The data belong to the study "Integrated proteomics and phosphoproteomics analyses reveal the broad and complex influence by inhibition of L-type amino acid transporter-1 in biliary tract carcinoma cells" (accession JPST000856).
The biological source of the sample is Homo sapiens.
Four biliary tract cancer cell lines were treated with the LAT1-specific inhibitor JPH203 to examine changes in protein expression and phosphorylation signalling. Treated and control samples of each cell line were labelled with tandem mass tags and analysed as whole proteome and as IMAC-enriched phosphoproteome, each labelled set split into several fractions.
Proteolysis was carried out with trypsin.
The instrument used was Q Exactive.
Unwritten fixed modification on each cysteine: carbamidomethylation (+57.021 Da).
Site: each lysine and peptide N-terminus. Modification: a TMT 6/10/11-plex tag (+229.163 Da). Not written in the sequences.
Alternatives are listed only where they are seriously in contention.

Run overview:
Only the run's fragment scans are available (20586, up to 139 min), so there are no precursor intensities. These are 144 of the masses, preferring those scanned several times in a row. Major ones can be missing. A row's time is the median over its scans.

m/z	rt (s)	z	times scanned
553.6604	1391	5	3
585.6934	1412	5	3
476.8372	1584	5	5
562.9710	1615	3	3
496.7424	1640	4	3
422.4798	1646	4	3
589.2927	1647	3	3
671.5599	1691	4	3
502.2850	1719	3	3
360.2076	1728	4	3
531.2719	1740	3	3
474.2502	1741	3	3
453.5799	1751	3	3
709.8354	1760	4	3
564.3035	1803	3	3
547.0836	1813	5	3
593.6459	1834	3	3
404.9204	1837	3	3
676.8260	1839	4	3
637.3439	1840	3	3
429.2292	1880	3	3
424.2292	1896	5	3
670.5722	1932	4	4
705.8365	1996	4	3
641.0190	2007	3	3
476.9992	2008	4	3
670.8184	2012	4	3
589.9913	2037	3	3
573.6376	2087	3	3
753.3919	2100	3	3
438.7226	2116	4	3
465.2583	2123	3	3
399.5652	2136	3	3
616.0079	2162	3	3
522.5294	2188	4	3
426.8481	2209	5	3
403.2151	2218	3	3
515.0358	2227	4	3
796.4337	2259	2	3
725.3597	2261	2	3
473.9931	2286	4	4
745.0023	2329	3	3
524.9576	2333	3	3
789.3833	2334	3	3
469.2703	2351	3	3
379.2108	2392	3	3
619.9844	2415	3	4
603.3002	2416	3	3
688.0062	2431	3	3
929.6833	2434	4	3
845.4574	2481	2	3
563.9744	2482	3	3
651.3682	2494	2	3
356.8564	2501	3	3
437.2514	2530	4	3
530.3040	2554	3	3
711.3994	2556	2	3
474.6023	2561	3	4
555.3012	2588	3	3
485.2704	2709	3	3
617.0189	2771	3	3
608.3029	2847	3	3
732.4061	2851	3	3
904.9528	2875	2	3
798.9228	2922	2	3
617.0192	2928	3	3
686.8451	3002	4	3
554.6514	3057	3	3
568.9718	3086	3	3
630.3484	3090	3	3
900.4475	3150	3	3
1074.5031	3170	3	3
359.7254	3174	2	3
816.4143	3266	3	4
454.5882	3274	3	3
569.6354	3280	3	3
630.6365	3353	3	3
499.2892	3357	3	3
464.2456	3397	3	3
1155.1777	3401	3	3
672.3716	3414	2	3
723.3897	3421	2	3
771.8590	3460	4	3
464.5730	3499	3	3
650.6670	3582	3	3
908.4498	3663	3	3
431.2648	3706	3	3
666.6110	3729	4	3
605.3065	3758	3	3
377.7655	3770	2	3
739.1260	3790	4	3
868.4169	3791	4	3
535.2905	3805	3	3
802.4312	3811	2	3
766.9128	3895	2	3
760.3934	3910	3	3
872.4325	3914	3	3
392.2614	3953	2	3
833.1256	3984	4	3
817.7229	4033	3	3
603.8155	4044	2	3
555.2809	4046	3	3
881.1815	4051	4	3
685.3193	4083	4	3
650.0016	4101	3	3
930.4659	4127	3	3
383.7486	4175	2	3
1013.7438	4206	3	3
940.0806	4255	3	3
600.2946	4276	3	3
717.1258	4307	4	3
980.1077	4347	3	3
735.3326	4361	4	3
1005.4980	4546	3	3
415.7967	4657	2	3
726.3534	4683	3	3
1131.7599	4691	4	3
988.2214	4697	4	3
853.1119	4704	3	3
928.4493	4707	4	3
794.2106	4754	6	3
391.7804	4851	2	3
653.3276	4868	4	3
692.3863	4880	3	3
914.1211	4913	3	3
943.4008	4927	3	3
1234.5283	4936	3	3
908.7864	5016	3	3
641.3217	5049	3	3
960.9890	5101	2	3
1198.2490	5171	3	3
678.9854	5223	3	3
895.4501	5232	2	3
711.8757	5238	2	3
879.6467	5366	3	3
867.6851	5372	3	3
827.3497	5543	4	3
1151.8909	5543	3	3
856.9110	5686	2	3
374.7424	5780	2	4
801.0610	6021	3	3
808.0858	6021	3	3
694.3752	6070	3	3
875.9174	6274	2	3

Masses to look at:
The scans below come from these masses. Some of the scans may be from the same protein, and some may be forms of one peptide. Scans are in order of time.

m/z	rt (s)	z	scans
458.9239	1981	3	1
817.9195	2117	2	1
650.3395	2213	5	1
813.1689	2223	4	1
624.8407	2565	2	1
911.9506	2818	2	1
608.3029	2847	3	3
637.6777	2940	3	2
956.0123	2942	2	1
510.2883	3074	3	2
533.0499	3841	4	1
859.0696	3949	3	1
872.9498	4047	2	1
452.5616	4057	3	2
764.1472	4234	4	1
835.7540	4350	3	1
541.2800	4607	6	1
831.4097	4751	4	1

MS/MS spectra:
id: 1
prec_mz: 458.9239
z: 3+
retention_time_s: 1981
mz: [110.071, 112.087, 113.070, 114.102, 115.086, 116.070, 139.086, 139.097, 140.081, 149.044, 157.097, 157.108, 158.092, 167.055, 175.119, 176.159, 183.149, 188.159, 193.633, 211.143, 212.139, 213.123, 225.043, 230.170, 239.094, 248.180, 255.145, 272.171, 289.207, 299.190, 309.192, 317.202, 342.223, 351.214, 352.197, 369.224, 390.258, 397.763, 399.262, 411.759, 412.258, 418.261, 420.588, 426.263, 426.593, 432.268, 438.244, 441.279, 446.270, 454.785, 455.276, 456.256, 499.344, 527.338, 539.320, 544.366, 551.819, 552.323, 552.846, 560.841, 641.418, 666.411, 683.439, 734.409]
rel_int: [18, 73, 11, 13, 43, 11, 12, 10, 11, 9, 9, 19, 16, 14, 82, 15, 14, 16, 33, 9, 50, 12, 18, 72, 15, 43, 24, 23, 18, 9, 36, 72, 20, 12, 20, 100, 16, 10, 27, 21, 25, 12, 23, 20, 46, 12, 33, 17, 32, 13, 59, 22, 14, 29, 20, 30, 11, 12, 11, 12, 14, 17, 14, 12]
Proposed peptides:
1) SPLRRS(ph)PPR, 99%
Source protein: RNA-binding protein 14 (RBM14, Q96PK6)
Fragment ions:
m/z 112.087: imm R-NH3
m/z 157.108: y1-H2O
m/z 158.092: y1-NH3
m/z 175.119: y1
m/z 230.170: intact tag
m/z 255.145: y2-NH3
m/z 272.171: y2
m/z 289.207: a1
m/z 317.202: b1
m/z 342.223: b4^2+
m/z 351.214: y3-H2O
m/z 352.197: y3-NH3
m/z 369.224: y3
m/z 411.759: b5-NH3^2+
m/z 426.263: p-H3PO4^3+
m/z 432.268: y7-H3PO4^2+
m/z 438.244: y4-H3PO4
m/z 454.785: b6-H3PO4^2+
m/z 499.344: a3
m/z 527.338: b3
m/z 666.411: b4-NH3
m/z 683.439: b4

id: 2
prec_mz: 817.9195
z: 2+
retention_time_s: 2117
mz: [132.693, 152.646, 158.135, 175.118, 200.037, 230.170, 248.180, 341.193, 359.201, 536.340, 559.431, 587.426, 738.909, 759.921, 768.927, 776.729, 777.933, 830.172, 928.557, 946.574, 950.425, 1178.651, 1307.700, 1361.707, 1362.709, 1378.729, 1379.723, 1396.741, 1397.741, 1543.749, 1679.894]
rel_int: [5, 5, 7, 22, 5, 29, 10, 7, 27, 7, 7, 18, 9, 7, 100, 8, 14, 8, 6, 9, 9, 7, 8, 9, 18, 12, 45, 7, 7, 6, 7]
Proposed peptides:
1) KSGQSYS(ph)PSR, 85%
Source protein: ATPase WRNIP1 (WRNIP1, Q96S55)
Fragment ions:
m/z 175.118: y1
m/z 230.170: intact tag
m/z 341.193: y3-H2O
m/z 359.201: y3
m/z 559.431: a1
m/z 587.426: b1
m/z 768.927: p-H3PO4^2+
m/z 928.557: b5-H2O
m/z 946.574: b5
m/z 950.425: y9-H3PO4
m/z 1178.651: b7-H3PO4

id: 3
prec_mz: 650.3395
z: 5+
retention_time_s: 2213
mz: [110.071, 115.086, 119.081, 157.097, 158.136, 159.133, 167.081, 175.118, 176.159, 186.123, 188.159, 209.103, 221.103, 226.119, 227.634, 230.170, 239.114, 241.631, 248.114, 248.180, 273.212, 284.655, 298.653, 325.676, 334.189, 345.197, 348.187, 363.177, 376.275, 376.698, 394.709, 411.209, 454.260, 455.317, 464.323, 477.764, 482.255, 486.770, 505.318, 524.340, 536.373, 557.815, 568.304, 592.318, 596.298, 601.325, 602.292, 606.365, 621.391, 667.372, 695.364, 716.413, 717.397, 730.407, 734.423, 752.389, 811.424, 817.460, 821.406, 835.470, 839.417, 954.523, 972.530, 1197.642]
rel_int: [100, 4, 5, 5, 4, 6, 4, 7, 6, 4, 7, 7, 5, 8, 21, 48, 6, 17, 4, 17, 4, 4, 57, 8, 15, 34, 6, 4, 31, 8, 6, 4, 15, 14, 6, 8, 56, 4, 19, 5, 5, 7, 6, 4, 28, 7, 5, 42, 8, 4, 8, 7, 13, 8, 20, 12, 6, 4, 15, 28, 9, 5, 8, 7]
Proposed peptides:
1) DHNVGS(ph)PPKSPTHASPQHTQTEK, 55%
2) DHNVGSPPKS(ph)PTHASPQHTQTEK, 25%
3) DHNVGSPPKSPTHAS(ph)PQHTQTEK, 5%
The fragments leave the site open.
Source protein: Bridge-like lipid transfer protein family member 3B (BLTP3B, A0JNW5)
Fragment ions under the best match:
m/z 110.071: imm H
m/z 157.097: int. VG
m/z 209.103: int. HA
m/z 221.103: int. TH-H2O
m/z 226.119: int. PQ
m/z 230.170: intact tag
m/z 239.114: int. TH
m/z 241.631: b2^2+
m/z 298.653: b3^2+
m/z 345.197: b1
m/z 348.187: b4^2+
m/z 363.177: int. PQH
m/z 376.275: y1
m/z 376.698: b5^2+
m/z 411.209: b6-H3PO4^2+
m/z 454.260: a2
m/z 455.317: int. PK
m/z 477.764: y6-H2O^2+
m/z 482.255: b2
m/z 486.770: y6^2+
m/z 505.318: y2
m/z 568.304: a3
m/z 596.298: b3
m/z 606.365: y3
m/z 667.372: a4
m/z 695.364: b4
m/z 716.413: y4-H2O
m/z 717.397: y4-NH3
m/z 730.407: b10-H3PO4^2+
m/z 734.423: y4
m/z 752.389: b5
m/z 817.460: y5-H2O
m/z 821.406: b6-H3PO4
m/z 835.470: y5
m/z 954.523: y6-H2O
m/z 972.530: y6
m/z 1197.642: y8

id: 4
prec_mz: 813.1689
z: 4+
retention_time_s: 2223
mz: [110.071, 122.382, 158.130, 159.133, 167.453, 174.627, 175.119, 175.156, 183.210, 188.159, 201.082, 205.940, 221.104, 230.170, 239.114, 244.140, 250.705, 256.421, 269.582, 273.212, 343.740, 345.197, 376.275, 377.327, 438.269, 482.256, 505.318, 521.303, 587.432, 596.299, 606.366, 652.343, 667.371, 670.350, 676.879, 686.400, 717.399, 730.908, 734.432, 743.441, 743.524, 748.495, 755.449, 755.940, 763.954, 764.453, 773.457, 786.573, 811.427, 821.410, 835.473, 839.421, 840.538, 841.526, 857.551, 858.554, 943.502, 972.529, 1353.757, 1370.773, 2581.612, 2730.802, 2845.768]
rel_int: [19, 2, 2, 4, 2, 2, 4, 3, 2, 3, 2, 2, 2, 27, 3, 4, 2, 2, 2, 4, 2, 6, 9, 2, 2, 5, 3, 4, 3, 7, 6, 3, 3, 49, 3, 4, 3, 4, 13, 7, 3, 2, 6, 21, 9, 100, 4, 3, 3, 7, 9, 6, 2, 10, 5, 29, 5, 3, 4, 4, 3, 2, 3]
Proposed peptides:
1) DHNVGSPPKSPTHAS(ph)PQHTQTEK at M+2, 45%
2) DHNVGSPPKS(ph)PTHASPQHTQTEK at M+2, 35%
3) DHNVGSPPKSPT(ph)HASPQHTQTEK at M+2, 5%
The fragments leave the site open.
Source protein: Bridge-like lipid transfer protein family member 3B (BLTP3B, A0JNW5)
Fragment ions under the best match:
m/z 110.071: imm H
m/z 230.170: intact tag
m/z 345.197: b1
m/z 376.275: y1
m/z 482.256: b2
m/z 505.318: y2
m/z 596.299: b3
m/z 606.366: y3
m/z 717.399: y4-NH3
m/z 811.427: a6
m/z 821.410: b6-H2O
m/z 835.473: y5
m/z 839.421: b6
m/z 972.529: y6

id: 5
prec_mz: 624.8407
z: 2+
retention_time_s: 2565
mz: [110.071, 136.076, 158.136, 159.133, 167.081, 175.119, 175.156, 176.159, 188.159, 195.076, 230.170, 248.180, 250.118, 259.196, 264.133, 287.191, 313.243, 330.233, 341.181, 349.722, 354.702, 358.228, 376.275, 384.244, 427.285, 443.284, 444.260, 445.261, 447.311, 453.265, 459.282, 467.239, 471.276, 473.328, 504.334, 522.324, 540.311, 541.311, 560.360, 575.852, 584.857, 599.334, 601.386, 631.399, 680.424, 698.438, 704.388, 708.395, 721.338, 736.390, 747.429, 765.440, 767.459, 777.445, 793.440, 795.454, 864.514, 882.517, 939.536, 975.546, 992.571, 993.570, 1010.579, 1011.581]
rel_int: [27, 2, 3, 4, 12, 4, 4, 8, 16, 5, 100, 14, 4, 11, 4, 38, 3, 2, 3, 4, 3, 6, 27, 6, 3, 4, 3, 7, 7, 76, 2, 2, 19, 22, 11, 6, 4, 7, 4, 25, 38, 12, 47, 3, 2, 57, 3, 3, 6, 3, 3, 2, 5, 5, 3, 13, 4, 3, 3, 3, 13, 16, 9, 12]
Proposed peptides:
1) GPS(ph)PPGAK, 99%
Source protein: ATPase WRNIP1 (WRNIP1, Q96S55)
Fragment ions:
m/z 230.170: intact tag
m/z 259.196: a1
m/z 287.191: b1
m/z 349.722: y5^2+
m/z 376.275: y1
m/z 384.244: b2
m/z 447.311: y2
m/z 453.265: b3-H3PO4
m/z 504.334: y3
m/z 575.852: p-H3PO4^2+
m/z 601.386: y4
m/z 698.438: y5
m/z 704.388: b6-H3PO4
m/z 767.459: y6-H3PO4
m/z 864.514: y7-H3PO4

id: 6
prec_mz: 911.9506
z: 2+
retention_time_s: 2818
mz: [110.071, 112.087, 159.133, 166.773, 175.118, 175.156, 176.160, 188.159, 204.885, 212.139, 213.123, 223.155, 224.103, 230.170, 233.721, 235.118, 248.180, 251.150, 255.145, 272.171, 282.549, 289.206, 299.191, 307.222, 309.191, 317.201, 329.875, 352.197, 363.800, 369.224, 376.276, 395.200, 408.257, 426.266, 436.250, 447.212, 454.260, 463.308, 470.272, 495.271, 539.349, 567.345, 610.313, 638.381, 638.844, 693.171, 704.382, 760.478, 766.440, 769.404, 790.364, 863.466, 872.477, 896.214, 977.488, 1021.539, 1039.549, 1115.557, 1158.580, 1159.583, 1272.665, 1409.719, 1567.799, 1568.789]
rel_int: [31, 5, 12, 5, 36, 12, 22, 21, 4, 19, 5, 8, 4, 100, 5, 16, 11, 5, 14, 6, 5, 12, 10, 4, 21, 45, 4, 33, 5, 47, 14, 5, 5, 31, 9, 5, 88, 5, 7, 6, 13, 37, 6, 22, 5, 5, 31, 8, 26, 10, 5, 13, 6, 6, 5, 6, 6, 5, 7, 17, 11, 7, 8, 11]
Proposed peptides:
1) SHIAQWS(ph)PHTPPR, 99%
Source protein: Interleukin-6 receptor subunit beta (IL6ST, P40189)
Fragment ions:
m/z 110.071: imm H
m/z 112.087: imm R-NH3
m/z 175.118: y1
m/z 223.155: int. HI-CO
m/z 230.170: intact tag
m/z 235.118: int. PH
m/z 251.150: int. HI
m/z 255.145: y2-NH3
m/z 272.171: y2
m/z 289.206: a1
m/z 317.201: b1
m/z 352.197: y3-NH3
m/z 369.224: y3
m/z 426.266: a2
m/z 436.250: b2-H2O
m/z 454.260: b2
m/z 470.272: y4
m/z 539.349: a3
m/z 567.345: b3
m/z 638.381: b4
m/z 704.382: y6
m/z 766.440: b5
m/z 1021.539: b7-H3PO4
m/z 1158.580: y10-H3PO4

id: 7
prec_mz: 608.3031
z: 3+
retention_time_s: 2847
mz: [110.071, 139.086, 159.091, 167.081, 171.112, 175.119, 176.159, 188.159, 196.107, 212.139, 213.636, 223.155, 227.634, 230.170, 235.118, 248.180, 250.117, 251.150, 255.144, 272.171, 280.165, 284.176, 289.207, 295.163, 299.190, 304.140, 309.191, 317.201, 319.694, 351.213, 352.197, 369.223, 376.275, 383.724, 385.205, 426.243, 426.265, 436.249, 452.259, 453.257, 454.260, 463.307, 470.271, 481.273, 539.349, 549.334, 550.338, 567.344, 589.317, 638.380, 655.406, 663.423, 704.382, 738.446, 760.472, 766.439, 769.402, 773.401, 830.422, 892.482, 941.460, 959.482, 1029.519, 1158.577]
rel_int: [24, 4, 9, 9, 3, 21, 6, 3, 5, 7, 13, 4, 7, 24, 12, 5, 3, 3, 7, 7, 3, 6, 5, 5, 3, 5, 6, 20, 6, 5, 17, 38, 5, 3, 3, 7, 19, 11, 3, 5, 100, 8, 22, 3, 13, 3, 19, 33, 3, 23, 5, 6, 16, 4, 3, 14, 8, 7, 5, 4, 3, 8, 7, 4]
The same neutral mass as scan 6, at another charge and at about the same time. Recurring here: that scan's b3, b4, b5, y1, y2, y3, y4 and y6.
Proposed peptides:
1) SHIAQWS(ph)PHTPPR, 99%
Source protein: Interleukin-6 receptor subunit beta (IL6ST, P40189)
Fragment ions:
m/z 110.071: imm H
m/z 159.091: imm W
m/z 175.119: y1
m/z 223.155: int. HI-CO
m/z 227.634: b2^2+
m/z 230.170: intact tag
m/z 235.118: int. PH
m/z 251.150: int. HI
m/z 255.144: y2-NH3
m/z 272.171: y2
m/z 284.176: b3^2+
m/z 289.207: a1
m/z 295.163: y5-H2O^2+
m/z 317.201: b1
m/z 319.694: b4^2+
m/z 351.213: y3-H2O
m/z 352.197: y3-NH3
m/z 369.223: y3
m/z 383.724: b5^2+
m/z 426.265: a2
m/z 436.249: b2-H2O
m/z 452.259: y4-H2O
m/z 454.260: b2
m/z 470.271: y4
m/z 539.349: a3
m/z 549.334: b3-H2O
m/z 567.344: b3
m/z 589.317: y5-H2O
m/z 638.380: b4
m/z 704.382: y6
m/z 738.446: a5
m/z 766.439: b5
m/z 773.401: y7-H3PO4
m/z 959.482: y8-H3PO4
m/z 1158.577: y10-H3PO4

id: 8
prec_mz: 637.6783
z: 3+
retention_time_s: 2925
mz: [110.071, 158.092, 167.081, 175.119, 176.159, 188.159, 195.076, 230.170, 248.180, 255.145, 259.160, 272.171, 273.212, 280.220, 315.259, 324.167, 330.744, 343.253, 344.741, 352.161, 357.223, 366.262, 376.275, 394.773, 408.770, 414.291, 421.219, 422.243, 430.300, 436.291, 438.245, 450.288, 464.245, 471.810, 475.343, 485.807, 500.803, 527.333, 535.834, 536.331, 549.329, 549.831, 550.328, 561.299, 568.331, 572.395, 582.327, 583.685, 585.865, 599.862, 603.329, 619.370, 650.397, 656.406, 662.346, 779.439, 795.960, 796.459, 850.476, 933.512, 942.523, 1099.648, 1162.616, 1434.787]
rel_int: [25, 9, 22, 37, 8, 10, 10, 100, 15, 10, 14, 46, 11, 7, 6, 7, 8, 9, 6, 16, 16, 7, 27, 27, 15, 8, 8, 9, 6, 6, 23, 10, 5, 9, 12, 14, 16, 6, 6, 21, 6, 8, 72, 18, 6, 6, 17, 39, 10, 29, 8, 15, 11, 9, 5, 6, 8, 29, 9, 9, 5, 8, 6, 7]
Proposed peptides:
1) KTQM(ox)AEVLPS(ph)PR, 99%
Source protein: DNA topoisomerase 2-alpha (TOP2A, P11388)
Fragment ions:
m/z 158.092: y1-NH3
m/z 175.119: y1
m/z 230.170: intact tag
m/z 255.145: y2-NH3
m/z 272.171: y2
m/z 344.741: b2^2+
m/z 408.770: b3^2+
m/z 438.245: y4-H3PO4
m/z 582.327: b6^2+
m/z 650.397: y6-H3PO4
m/z 779.439: y7-H3PO4
m/z 850.476: y8-H3PO4
m/z 1099.648: b6-CH4SO

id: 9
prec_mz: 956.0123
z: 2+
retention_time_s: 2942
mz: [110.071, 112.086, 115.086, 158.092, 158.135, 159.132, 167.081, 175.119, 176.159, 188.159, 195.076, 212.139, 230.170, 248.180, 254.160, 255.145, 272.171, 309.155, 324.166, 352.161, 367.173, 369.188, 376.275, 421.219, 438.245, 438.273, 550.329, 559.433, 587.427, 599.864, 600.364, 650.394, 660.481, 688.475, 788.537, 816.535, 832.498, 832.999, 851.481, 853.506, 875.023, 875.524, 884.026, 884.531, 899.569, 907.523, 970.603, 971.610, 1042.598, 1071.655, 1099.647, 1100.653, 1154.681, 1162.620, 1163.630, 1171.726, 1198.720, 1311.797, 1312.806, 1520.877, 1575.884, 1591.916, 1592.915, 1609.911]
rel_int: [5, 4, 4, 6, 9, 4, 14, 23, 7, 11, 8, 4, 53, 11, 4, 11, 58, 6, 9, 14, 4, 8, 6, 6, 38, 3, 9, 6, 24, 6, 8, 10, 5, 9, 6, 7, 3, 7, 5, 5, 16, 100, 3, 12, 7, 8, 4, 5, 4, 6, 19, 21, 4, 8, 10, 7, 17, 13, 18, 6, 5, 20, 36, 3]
Proposed peptides:
1) KTQM(ox)AEVLPS(ph)PR, 99%
Source protein: DNA topoisomerase 2-alpha (TOP2A, P11388)
Fragment ions:
m/z 112.086: imm R-NH3
m/z 158.092: y1-NH3
m/z 175.119: y1
m/z 230.170: intact tag
m/z 254.160: y2-H2O
m/z 255.145: y2-NH3
m/z 272.171: y2
m/z 438.245: y4-H3PO4
m/z 559.433: a1
m/z 587.427: b1
m/z 650.394: y6-H3PO4
m/z 660.481: a2
m/z 688.475: b2
m/z 788.537: a3
m/z 816.535: b3
m/z 899.569: b4-CH4SO
m/z 970.603: b5-CH4SO
m/z 1099.647: b6-CH4SO
m/z 1100.653: b6-CH4SO iso1
m/z 1198.720: b7-CH4SO
m/z 1311.797: b8-CH4SO
m/z 1312.806: b8-CH4SO iso1

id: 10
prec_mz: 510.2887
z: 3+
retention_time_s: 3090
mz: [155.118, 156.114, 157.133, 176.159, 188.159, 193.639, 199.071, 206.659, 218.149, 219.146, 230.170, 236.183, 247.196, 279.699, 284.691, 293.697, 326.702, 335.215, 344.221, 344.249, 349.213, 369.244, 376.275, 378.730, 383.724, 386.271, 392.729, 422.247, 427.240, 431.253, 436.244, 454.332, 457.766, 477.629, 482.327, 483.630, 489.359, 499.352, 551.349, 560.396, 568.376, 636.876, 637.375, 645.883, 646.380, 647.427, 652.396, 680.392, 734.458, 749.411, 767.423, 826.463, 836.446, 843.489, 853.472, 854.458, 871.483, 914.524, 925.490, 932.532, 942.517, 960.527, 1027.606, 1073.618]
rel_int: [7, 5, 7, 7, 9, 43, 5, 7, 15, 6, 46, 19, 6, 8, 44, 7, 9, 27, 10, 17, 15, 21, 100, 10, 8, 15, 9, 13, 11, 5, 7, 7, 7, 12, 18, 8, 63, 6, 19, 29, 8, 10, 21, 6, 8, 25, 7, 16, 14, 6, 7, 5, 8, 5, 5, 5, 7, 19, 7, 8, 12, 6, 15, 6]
Proposed peptides:
1) RLS(ph)ESSALK, 99%
Source protein: ATPase WRNIP1 (WRNIP1, Q96S55)
Fragment ions:
m/z 193.639: b1^2+
m/z 230.170: intact tag
m/z 284.691: b3-H3PO4^2+
m/z 349.213: b4-H3PO4^2+
m/z 376.275: y1
m/z 386.271: b1
m/z 392.729: b5-H3PO4^2+
m/z 436.244: b6-H3PO4^2+
m/z 477.629: p-H3PO4^3+
m/z 482.327: b2-NH3
m/z 489.359: y2
m/z 499.352: b2
m/z 560.396: y3
m/z 568.376: b3-H3PO4
m/z 647.427: y4
m/z 734.458: y5
m/z 871.483: b6-H3PO4
m/z 942.517: b7-H3PO4

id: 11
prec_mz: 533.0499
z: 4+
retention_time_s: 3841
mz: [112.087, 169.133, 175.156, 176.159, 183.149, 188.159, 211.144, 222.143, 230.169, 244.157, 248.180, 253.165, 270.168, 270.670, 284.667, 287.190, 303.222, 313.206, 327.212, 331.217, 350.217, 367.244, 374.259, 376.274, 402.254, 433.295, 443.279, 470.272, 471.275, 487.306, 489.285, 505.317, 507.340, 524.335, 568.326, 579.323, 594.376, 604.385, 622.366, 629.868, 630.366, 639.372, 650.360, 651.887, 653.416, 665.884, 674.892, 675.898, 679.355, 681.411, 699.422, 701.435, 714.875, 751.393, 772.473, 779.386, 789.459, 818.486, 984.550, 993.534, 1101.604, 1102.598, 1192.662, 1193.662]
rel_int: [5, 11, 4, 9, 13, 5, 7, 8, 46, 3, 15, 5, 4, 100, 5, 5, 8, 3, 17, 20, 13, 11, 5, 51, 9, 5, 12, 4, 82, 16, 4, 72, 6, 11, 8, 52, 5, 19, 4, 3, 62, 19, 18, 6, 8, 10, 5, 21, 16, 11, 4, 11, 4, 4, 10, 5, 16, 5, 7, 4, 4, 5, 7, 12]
Proposed peptides:
1) TAS(ph)PLPLRPDAPVEK, 99%
Source protein: Chromodomain-helicase-DNA-binding protein 8 (CHD8, Q9HCK8)
Fragment ions:
m/z 112.087: imm R-NH3
m/z 183.149: int. PL-CO
m/z 211.144: int. PL
m/z 230.169: intact tag
m/z 244.157: y2-H2O^2+
m/z 253.165: y2^2+
m/z 303.222: a1
m/z 331.217: b1
m/z 367.244: int. PLR
m/z 374.259: a2
m/z 376.274: y1
m/z 402.254: b2
m/z 471.275: b3-H3PO4
m/z 487.306: y2-H2O
m/z 505.317: y2
m/z 568.326: b4-H3PO4
m/z 579.323: int. PLRPD
m/z 604.385: y3
m/z 630.366: b10-H3PO4^2+
m/z 650.360: int. PLRPDA
m/z 665.884: b11-H3PO4^2+
m/z 675.898: y10^2+
m/z 679.355: b10^2+
m/z 681.411: b5-H3PO4
m/z 701.435: y4
m/z 714.875: b11^2+
m/z 751.393: a5
m/z 772.473: y5
m/z 779.386: b5
m/z 984.550: y7

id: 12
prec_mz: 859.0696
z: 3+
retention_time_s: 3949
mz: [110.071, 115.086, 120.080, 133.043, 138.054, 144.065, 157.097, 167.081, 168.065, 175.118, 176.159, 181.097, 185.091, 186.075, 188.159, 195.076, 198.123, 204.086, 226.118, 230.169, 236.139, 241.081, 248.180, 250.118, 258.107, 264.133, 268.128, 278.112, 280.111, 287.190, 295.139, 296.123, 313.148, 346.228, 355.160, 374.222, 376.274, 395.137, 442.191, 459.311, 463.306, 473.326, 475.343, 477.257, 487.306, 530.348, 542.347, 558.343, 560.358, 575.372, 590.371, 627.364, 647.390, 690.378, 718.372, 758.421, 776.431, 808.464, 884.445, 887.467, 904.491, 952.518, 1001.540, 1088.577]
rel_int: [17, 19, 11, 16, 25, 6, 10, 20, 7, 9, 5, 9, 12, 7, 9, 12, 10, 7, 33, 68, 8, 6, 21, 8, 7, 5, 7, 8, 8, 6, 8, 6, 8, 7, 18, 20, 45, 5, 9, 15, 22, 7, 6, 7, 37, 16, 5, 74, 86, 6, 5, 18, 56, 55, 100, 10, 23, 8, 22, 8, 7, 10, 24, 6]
Proposed peptides:
1) GSLACPS(ph)PTCFSPQESPSK, 95%
Source protein: G protein-regulated inducer of neurite outgrowth 1 (GPRIN1, Q7Z2K8)
Fragment ions:
m/z 120.080: imm F
m/z 133.043: imm C(cam)
m/z 157.097: int. SP-CO
m/z 167.081: int. SP-H2O
m/z 185.091: int. SP
m/z 198.123: int. PQ-CO
m/z 226.118: int. PQ
m/z 230.169: intact tag
m/z 258.107: int. QE
m/z 287.190: b1
m/z 295.139: int. SPQ-H2O
m/z 313.148: int. SPQ
m/z 346.228: a2
m/z 355.160: int. PQE
m/z 374.222: b2
m/z 376.274: y1
m/z 395.137: int. CFS
m/z 442.191: int. SPQE
m/z 459.311: a3
m/z 463.306: y2
m/z 487.306: b3
m/z 530.348: a4
m/z 542.347: y3-H2O
m/z 558.343: b4
m/z 560.358: y3
m/z 647.390: y4
m/z 690.378: a5
m/z 718.372: b5
m/z 758.421: y5-H2O
m/z 776.431: y5
m/z 884.445: b7-H3PO4
m/z 887.467: y6-NH3
m/z 904.491: y6
m/z 1001.540: y7
m/z 1088.577: y8

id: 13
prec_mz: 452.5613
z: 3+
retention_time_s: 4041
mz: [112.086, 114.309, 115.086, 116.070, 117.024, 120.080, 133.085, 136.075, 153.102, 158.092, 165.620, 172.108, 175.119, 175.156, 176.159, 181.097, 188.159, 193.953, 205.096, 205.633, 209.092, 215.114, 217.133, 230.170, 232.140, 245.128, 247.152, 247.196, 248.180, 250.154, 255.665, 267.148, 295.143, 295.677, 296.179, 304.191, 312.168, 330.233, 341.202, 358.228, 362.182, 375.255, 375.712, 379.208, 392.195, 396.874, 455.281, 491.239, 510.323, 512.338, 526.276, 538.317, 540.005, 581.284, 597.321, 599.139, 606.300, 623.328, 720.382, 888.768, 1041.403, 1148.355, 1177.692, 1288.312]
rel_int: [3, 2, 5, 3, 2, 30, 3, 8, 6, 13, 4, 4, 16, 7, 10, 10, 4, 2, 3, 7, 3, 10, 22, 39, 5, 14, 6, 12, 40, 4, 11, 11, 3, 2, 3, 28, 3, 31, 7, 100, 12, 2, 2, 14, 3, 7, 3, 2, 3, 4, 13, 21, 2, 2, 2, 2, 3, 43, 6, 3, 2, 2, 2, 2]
Proposed peptides:
1) QPT(ph)PPFFGR, 99%
Source protein: RNA-binding protein 14 (RBM14, Q96PK6)
Fragment ions:
m/z 112.086: imm R-NH3
m/z 120.080: imm F
m/z 158.092: y1-NH3
m/z 175.119: y1
m/z 205.096: int. FG
m/z 215.114: y2-NH3
m/z 217.133: int. PF-CO
m/z 230.170: intact tag
m/z 232.140: y2
m/z 245.128: int. PF
m/z 267.148: int. FF-CO
m/z 295.143: int. FF
m/z 312.168: y5^2+
m/z 330.233: a1
m/z 358.228: b1
m/z 362.182: y3-NH3
m/z 379.208: y3
m/z 392.195: int. PFF
m/z 455.281: b2
m/z 526.276: y4
m/z 538.317: b3-H3PO4
m/z 606.300: y5-NH3
m/z 623.328: y5
m/z 720.382: y6

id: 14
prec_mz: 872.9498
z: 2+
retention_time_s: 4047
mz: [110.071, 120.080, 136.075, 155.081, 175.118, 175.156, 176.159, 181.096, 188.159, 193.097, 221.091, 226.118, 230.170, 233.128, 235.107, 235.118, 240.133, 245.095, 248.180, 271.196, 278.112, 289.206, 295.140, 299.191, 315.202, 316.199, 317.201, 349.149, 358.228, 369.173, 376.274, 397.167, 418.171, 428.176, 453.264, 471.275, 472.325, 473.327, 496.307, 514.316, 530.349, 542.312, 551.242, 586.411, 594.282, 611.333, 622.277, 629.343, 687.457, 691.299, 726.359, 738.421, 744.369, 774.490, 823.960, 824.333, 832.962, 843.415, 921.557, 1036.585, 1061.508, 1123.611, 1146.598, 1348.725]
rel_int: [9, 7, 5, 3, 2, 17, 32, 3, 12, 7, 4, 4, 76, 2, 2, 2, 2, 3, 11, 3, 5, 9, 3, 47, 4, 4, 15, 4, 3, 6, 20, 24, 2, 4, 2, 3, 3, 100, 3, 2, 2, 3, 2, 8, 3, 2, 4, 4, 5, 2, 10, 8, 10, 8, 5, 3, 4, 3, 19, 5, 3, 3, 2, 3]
Proposed peptides: unidentified

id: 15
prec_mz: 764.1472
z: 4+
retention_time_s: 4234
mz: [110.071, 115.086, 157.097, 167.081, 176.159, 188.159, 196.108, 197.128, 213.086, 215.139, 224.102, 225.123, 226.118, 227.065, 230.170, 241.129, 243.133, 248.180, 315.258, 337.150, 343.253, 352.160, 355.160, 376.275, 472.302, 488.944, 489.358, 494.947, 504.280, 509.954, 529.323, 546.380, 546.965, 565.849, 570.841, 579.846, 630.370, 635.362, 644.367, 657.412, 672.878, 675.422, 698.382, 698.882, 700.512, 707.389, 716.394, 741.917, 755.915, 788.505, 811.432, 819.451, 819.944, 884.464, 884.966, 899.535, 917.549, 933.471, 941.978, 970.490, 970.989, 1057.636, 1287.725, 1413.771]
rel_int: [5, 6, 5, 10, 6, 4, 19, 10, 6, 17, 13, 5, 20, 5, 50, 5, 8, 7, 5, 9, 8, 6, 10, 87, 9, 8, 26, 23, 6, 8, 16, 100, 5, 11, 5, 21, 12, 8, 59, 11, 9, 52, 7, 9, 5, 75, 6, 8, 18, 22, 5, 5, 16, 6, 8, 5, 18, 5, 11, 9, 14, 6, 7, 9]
Proposed peptides:
1) IKNENTEGS(ph)PQEDGVELEGLK, 99%
Source protein: DNA topoisomerase 2-alpha (TOP2A, P11388)
Fragment ions:
m/z 157.097: int. GV
m/z 215.139: int. EL-CO
m/z 225.123: int. EL-H2O
m/z 226.118: int. PQ
m/z 230.170: intact tag
m/z 243.133: int. EL
m/z 315.258: a1
m/z 337.150: int. PQE-H2O
m/z 343.253: b1
m/z 355.160: int. PQE
m/z 376.275: y1
m/z 472.302: b4^2+
m/z 489.358: y2
m/z 529.323: b5^2+
m/z 546.380: y3
m/z 570.841: b6-H2O^2+
m/z 579.846: b6^2+
m/z 635.362: b7-H2O^2+
m/z 644.367: b7^2+
m/z 657.412: y4-H2O
m/z 672.878: b8^2+
m/z 675.422: y4
m/z 700.512: b2
m/z 707.389: b9-H3PO4^2+
m/z 755.915: b10-H3PO4^2+
m/z 788.505: y5
m/z 819.944: b11-H3PO4^2+
m/z 884.464: b12-H3PO4^2+
m/z 884.966: b12-H3PO4^2+ iso1
m/z 899.535: y6-H2O
m/z 917.549: y6
m/z 941.978: b13-H3PO4^2+
m/z 970.490: b14-H3PO4^2+
m/z 970.989: b14-H3PO4^2+ iso1
m/z 1057.636: b5
m/z 1287.725: b7
m/z 1413.771: b9-H3PO4

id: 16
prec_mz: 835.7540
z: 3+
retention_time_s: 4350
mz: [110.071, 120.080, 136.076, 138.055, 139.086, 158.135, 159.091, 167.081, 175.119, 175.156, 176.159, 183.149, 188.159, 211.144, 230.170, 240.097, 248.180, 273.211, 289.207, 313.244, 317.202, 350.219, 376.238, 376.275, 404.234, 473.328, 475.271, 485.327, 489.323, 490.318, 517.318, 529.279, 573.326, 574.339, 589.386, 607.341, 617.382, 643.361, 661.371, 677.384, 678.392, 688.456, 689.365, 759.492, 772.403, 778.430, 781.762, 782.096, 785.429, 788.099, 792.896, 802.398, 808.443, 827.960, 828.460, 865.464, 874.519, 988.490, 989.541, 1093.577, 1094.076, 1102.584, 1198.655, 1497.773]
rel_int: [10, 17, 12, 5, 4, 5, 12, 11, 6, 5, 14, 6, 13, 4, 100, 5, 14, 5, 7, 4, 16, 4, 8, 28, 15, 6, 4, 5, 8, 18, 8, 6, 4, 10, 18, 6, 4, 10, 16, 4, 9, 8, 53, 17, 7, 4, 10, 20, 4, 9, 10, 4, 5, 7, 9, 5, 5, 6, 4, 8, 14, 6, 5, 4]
Proposed peptides:
1) SSLGDM(ox)FS(ph)PIRDDAVVNK, 99%
Source protein: Protein NEDD1 (NEDD1, Q8NHV4)
Fragment ions:
m/z 120.080: imm F
m/z 230.170: intact tag
m/z 289.207: a1
m/z 317.202: b1
m/z 376.238: a2
m/z 376.275: y1
m/z 404.234: b2
m/z 489.323: a3
m/z 490.318: y2
m/z 517.318: b3
m/z 573.326: y8^2+
m/z 574.339: b4
m/z 589.386: y3
m/z 661.371: a5
m/z 678.392: y10^2+
m/z 688.456: y4
m/z 689.365: b5
m/z 759.492: y5
m/z 772.403: b6-CH4SO
m/z 874.519: y6
m/z 989.541: y7

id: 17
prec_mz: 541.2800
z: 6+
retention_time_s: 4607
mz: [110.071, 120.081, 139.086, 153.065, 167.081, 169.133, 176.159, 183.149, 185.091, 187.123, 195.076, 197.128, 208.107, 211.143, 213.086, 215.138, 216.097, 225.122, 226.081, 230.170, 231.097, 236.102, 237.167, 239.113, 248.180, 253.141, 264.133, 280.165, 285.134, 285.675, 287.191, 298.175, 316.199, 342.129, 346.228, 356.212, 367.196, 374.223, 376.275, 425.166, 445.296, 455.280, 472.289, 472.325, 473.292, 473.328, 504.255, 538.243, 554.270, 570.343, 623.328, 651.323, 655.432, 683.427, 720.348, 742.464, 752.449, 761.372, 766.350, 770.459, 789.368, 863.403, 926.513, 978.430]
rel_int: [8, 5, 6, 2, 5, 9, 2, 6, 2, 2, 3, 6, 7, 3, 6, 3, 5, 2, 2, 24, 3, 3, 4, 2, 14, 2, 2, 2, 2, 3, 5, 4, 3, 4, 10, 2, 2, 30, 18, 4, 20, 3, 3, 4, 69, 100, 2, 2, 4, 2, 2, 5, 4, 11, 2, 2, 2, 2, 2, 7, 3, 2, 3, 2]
Proposed peptides:
1) GSVPLSSS(ph)PPATHFPDETEITNPVPK, 50%
2) GSVPLSSSPPATHFPDETEIT(ph)NPVPK, 15%
3) GSVPLSS(ph)SPPATHFPDETEITNPVPK, 10%
4) GSVPLSSSPPATHFPDET(ph)EITNPVPK, 5%
The fragments leave the site open.
Source protein: DNA topoisomerase 2-alpha (TOP2A, P11388)
Fragment ions under the best match:
m/z 110.071: imm H
m/z 120.081: imm F
m/z 169.133: int. VP-CO
m/z 183.149: int. PL-CO
m/z 185.091: int. PD-CO
m/z 197.128: int. VP
m/z 211.143: int. PL
m/z 213.086: int. PD
m/z 215.138: int. IT
m/z 216.097: int. TN
m/z 230.170: intact tag
m/z 231.097: int. ET
m/z 237.167: y2^2+
m/z 239.113: int. TH
m/z 280.165: int. PLS-H2O
m/z 285.134: int. HF
m/z 287.191: b1
m/z 298.175: int. PLS
m/z 342.129: int. PDE
m/z 346.228: a2
m/z 356.212: b2-H2O
m/z 367.196: int. PPAT
m/z 374.223: b2
m/z 376.275: y1
m/z 445.296: a3
m/z 455.280: b3-H2O
m/z 473.292: b3
m/z 473.328: y2
m/z 504.255: int. PPATH
m/z 554.270: int. PATHF
m/z 570.343: b4
m/z 651.323: int. PPATHF
m/z 655.432: a5
m/z 683.427: b5
m/z 742.464: a6
m/z 752.449: b6-H2O
m/z 770.459: b6
m/z 926.513: b8-H3PO4

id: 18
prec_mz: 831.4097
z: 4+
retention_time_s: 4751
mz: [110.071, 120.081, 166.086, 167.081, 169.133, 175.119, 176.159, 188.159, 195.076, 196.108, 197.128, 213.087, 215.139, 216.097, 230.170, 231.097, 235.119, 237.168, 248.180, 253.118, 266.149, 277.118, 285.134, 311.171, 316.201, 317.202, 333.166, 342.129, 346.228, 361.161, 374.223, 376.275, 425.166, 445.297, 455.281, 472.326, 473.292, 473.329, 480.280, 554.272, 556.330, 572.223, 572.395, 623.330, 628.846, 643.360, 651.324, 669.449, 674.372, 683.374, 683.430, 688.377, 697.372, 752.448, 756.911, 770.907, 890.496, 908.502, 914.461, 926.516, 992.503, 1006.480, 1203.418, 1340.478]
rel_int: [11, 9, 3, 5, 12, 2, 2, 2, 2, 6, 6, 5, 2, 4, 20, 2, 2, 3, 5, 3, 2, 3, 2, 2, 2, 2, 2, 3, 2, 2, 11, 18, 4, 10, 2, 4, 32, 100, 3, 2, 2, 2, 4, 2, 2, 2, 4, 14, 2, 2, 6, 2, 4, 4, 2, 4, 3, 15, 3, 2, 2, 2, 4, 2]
Proposed peptides:
1) GSVPLSSS(ph)PPATHFPDETEIT(ph)NPVPK, 15%
2) GSVPLSSS(ph)PPATHFPDET(ph)EITNPVPK, 10%
3) GSVPLSSS(ph)PPAT(ph)HFPDETEITNPVPK, 10%
4) GSVPLS(ph)SSPPATHFPDETEIT(ph)NPVPK, 10%
The fragments leave the site open.
Source protein: DNA topoisomerase 2-alpha (TOP2A, P11388), if the peptide is right
Fragment ions under the best match:
m/z 110.071: imm H
m/z 120.081: imm F
m/z 169.133: int. VP-CO
m/z 197.128: int. VP
m/z 213.087: int. PD
m/z 230.170: intact tag
m/z 231.097: int. ET
m/z 237.168: y2^2+
m/z 266.149: int. PPA
m/z 285.134: int. HF
m/z 311.171: int. NPV
m/z 342.129: int. PDE
m/z 346.228: a2
m/z 374.223: b2
m/z 376.275: y1
m/z 445.297: a3
m/z 455.281: b3-H2O
m/z 473.292: b3
m/z 473.329: y2
m/z 554.272: int. PATHF
m/z 572.223: int. PDETE
m/z 572.395: y3
m/z 651.324: int. PPATHF
m/z 669.449: y4
m/z 683.430: b5
m/z 752.448: b6-H2O
m/z 926.516: b8-H3PO4
m/z 1006.480: b8-H2O

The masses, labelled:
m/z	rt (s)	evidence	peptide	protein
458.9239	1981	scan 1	SPLRRS(ph)PPR	RBM14
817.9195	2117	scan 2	KSGQSYS(ph)PSR	WRNIP1
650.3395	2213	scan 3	DHNVGS(ph)PPKSPTHASPQHTQTEK (site uncertain)	BLTP3B
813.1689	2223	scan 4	DHNVGSPPKSPTHAS(ph)PQHTQTEK at M+2 (site uncertain)	BLTP3B
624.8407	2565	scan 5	GPS(ph)PPGAK	WRNIP1
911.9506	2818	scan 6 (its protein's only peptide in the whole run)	SHIAQWS(ph)PHTPPR	IL6ST (rests on one peptide)
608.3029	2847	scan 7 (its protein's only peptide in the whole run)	SHIAQWS(ph)PHTPPR	IL6ST (rests on one peptide)
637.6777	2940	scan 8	KTQM(ox)AEVLPS(ph)PR	TOP2A
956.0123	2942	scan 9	KTQM(ox)AEVLPS(ph)PR	TOP2A
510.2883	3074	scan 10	RLS(ph)ESSALK	WRNIP1
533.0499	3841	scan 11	TAS(ph)PLPLRPDAPVEK	CHD8
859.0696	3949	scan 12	GSLACPS(ph)PTCFSPQESPSK	GPRIN1
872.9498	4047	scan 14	unassigned	-
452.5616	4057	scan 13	QPT(ph)PPFFGR	RBM14
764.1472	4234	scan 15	IKNENTEGS(ph)PQEDGVELEGLK	TOP2A
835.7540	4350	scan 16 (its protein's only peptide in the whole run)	SSLGDM(ox)FS(ph)PIRDDAVVNK	NEDD1 (rests on one peptide)
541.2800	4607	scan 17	GSVPLSSS(ph)PPATHFPDETEITNPVPK (site uncertain)	TOP2A
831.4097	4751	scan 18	GSVPLSSS(ph)PPATHFPDETEIT(ph)NPVPK (only a guess)	TOP2A, if the peptide is right

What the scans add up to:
- Scans 1 and 13: 2 peptides of RNA-binding protein 14 (RBM14, Q96PK6). These scans cover residues 204-212 and 215-223 of its 669 residues.
- Scans 2, 5 and 10: 3 peptides of ATPase WRNIP1 (WRNIP1, Q96S55). These scans cover residues 63-70, 73-81 and 464-473 of its 665 residues.
- Scans 8, 9, 15 and 17: 3 peptides of DNA topoisomerase 2-alpha (TOP2A, P11388). These scans cover residues 1204-1215, 1239-1259 and 1386-1411 of its 1531 residues. Scan 18 may belong here too.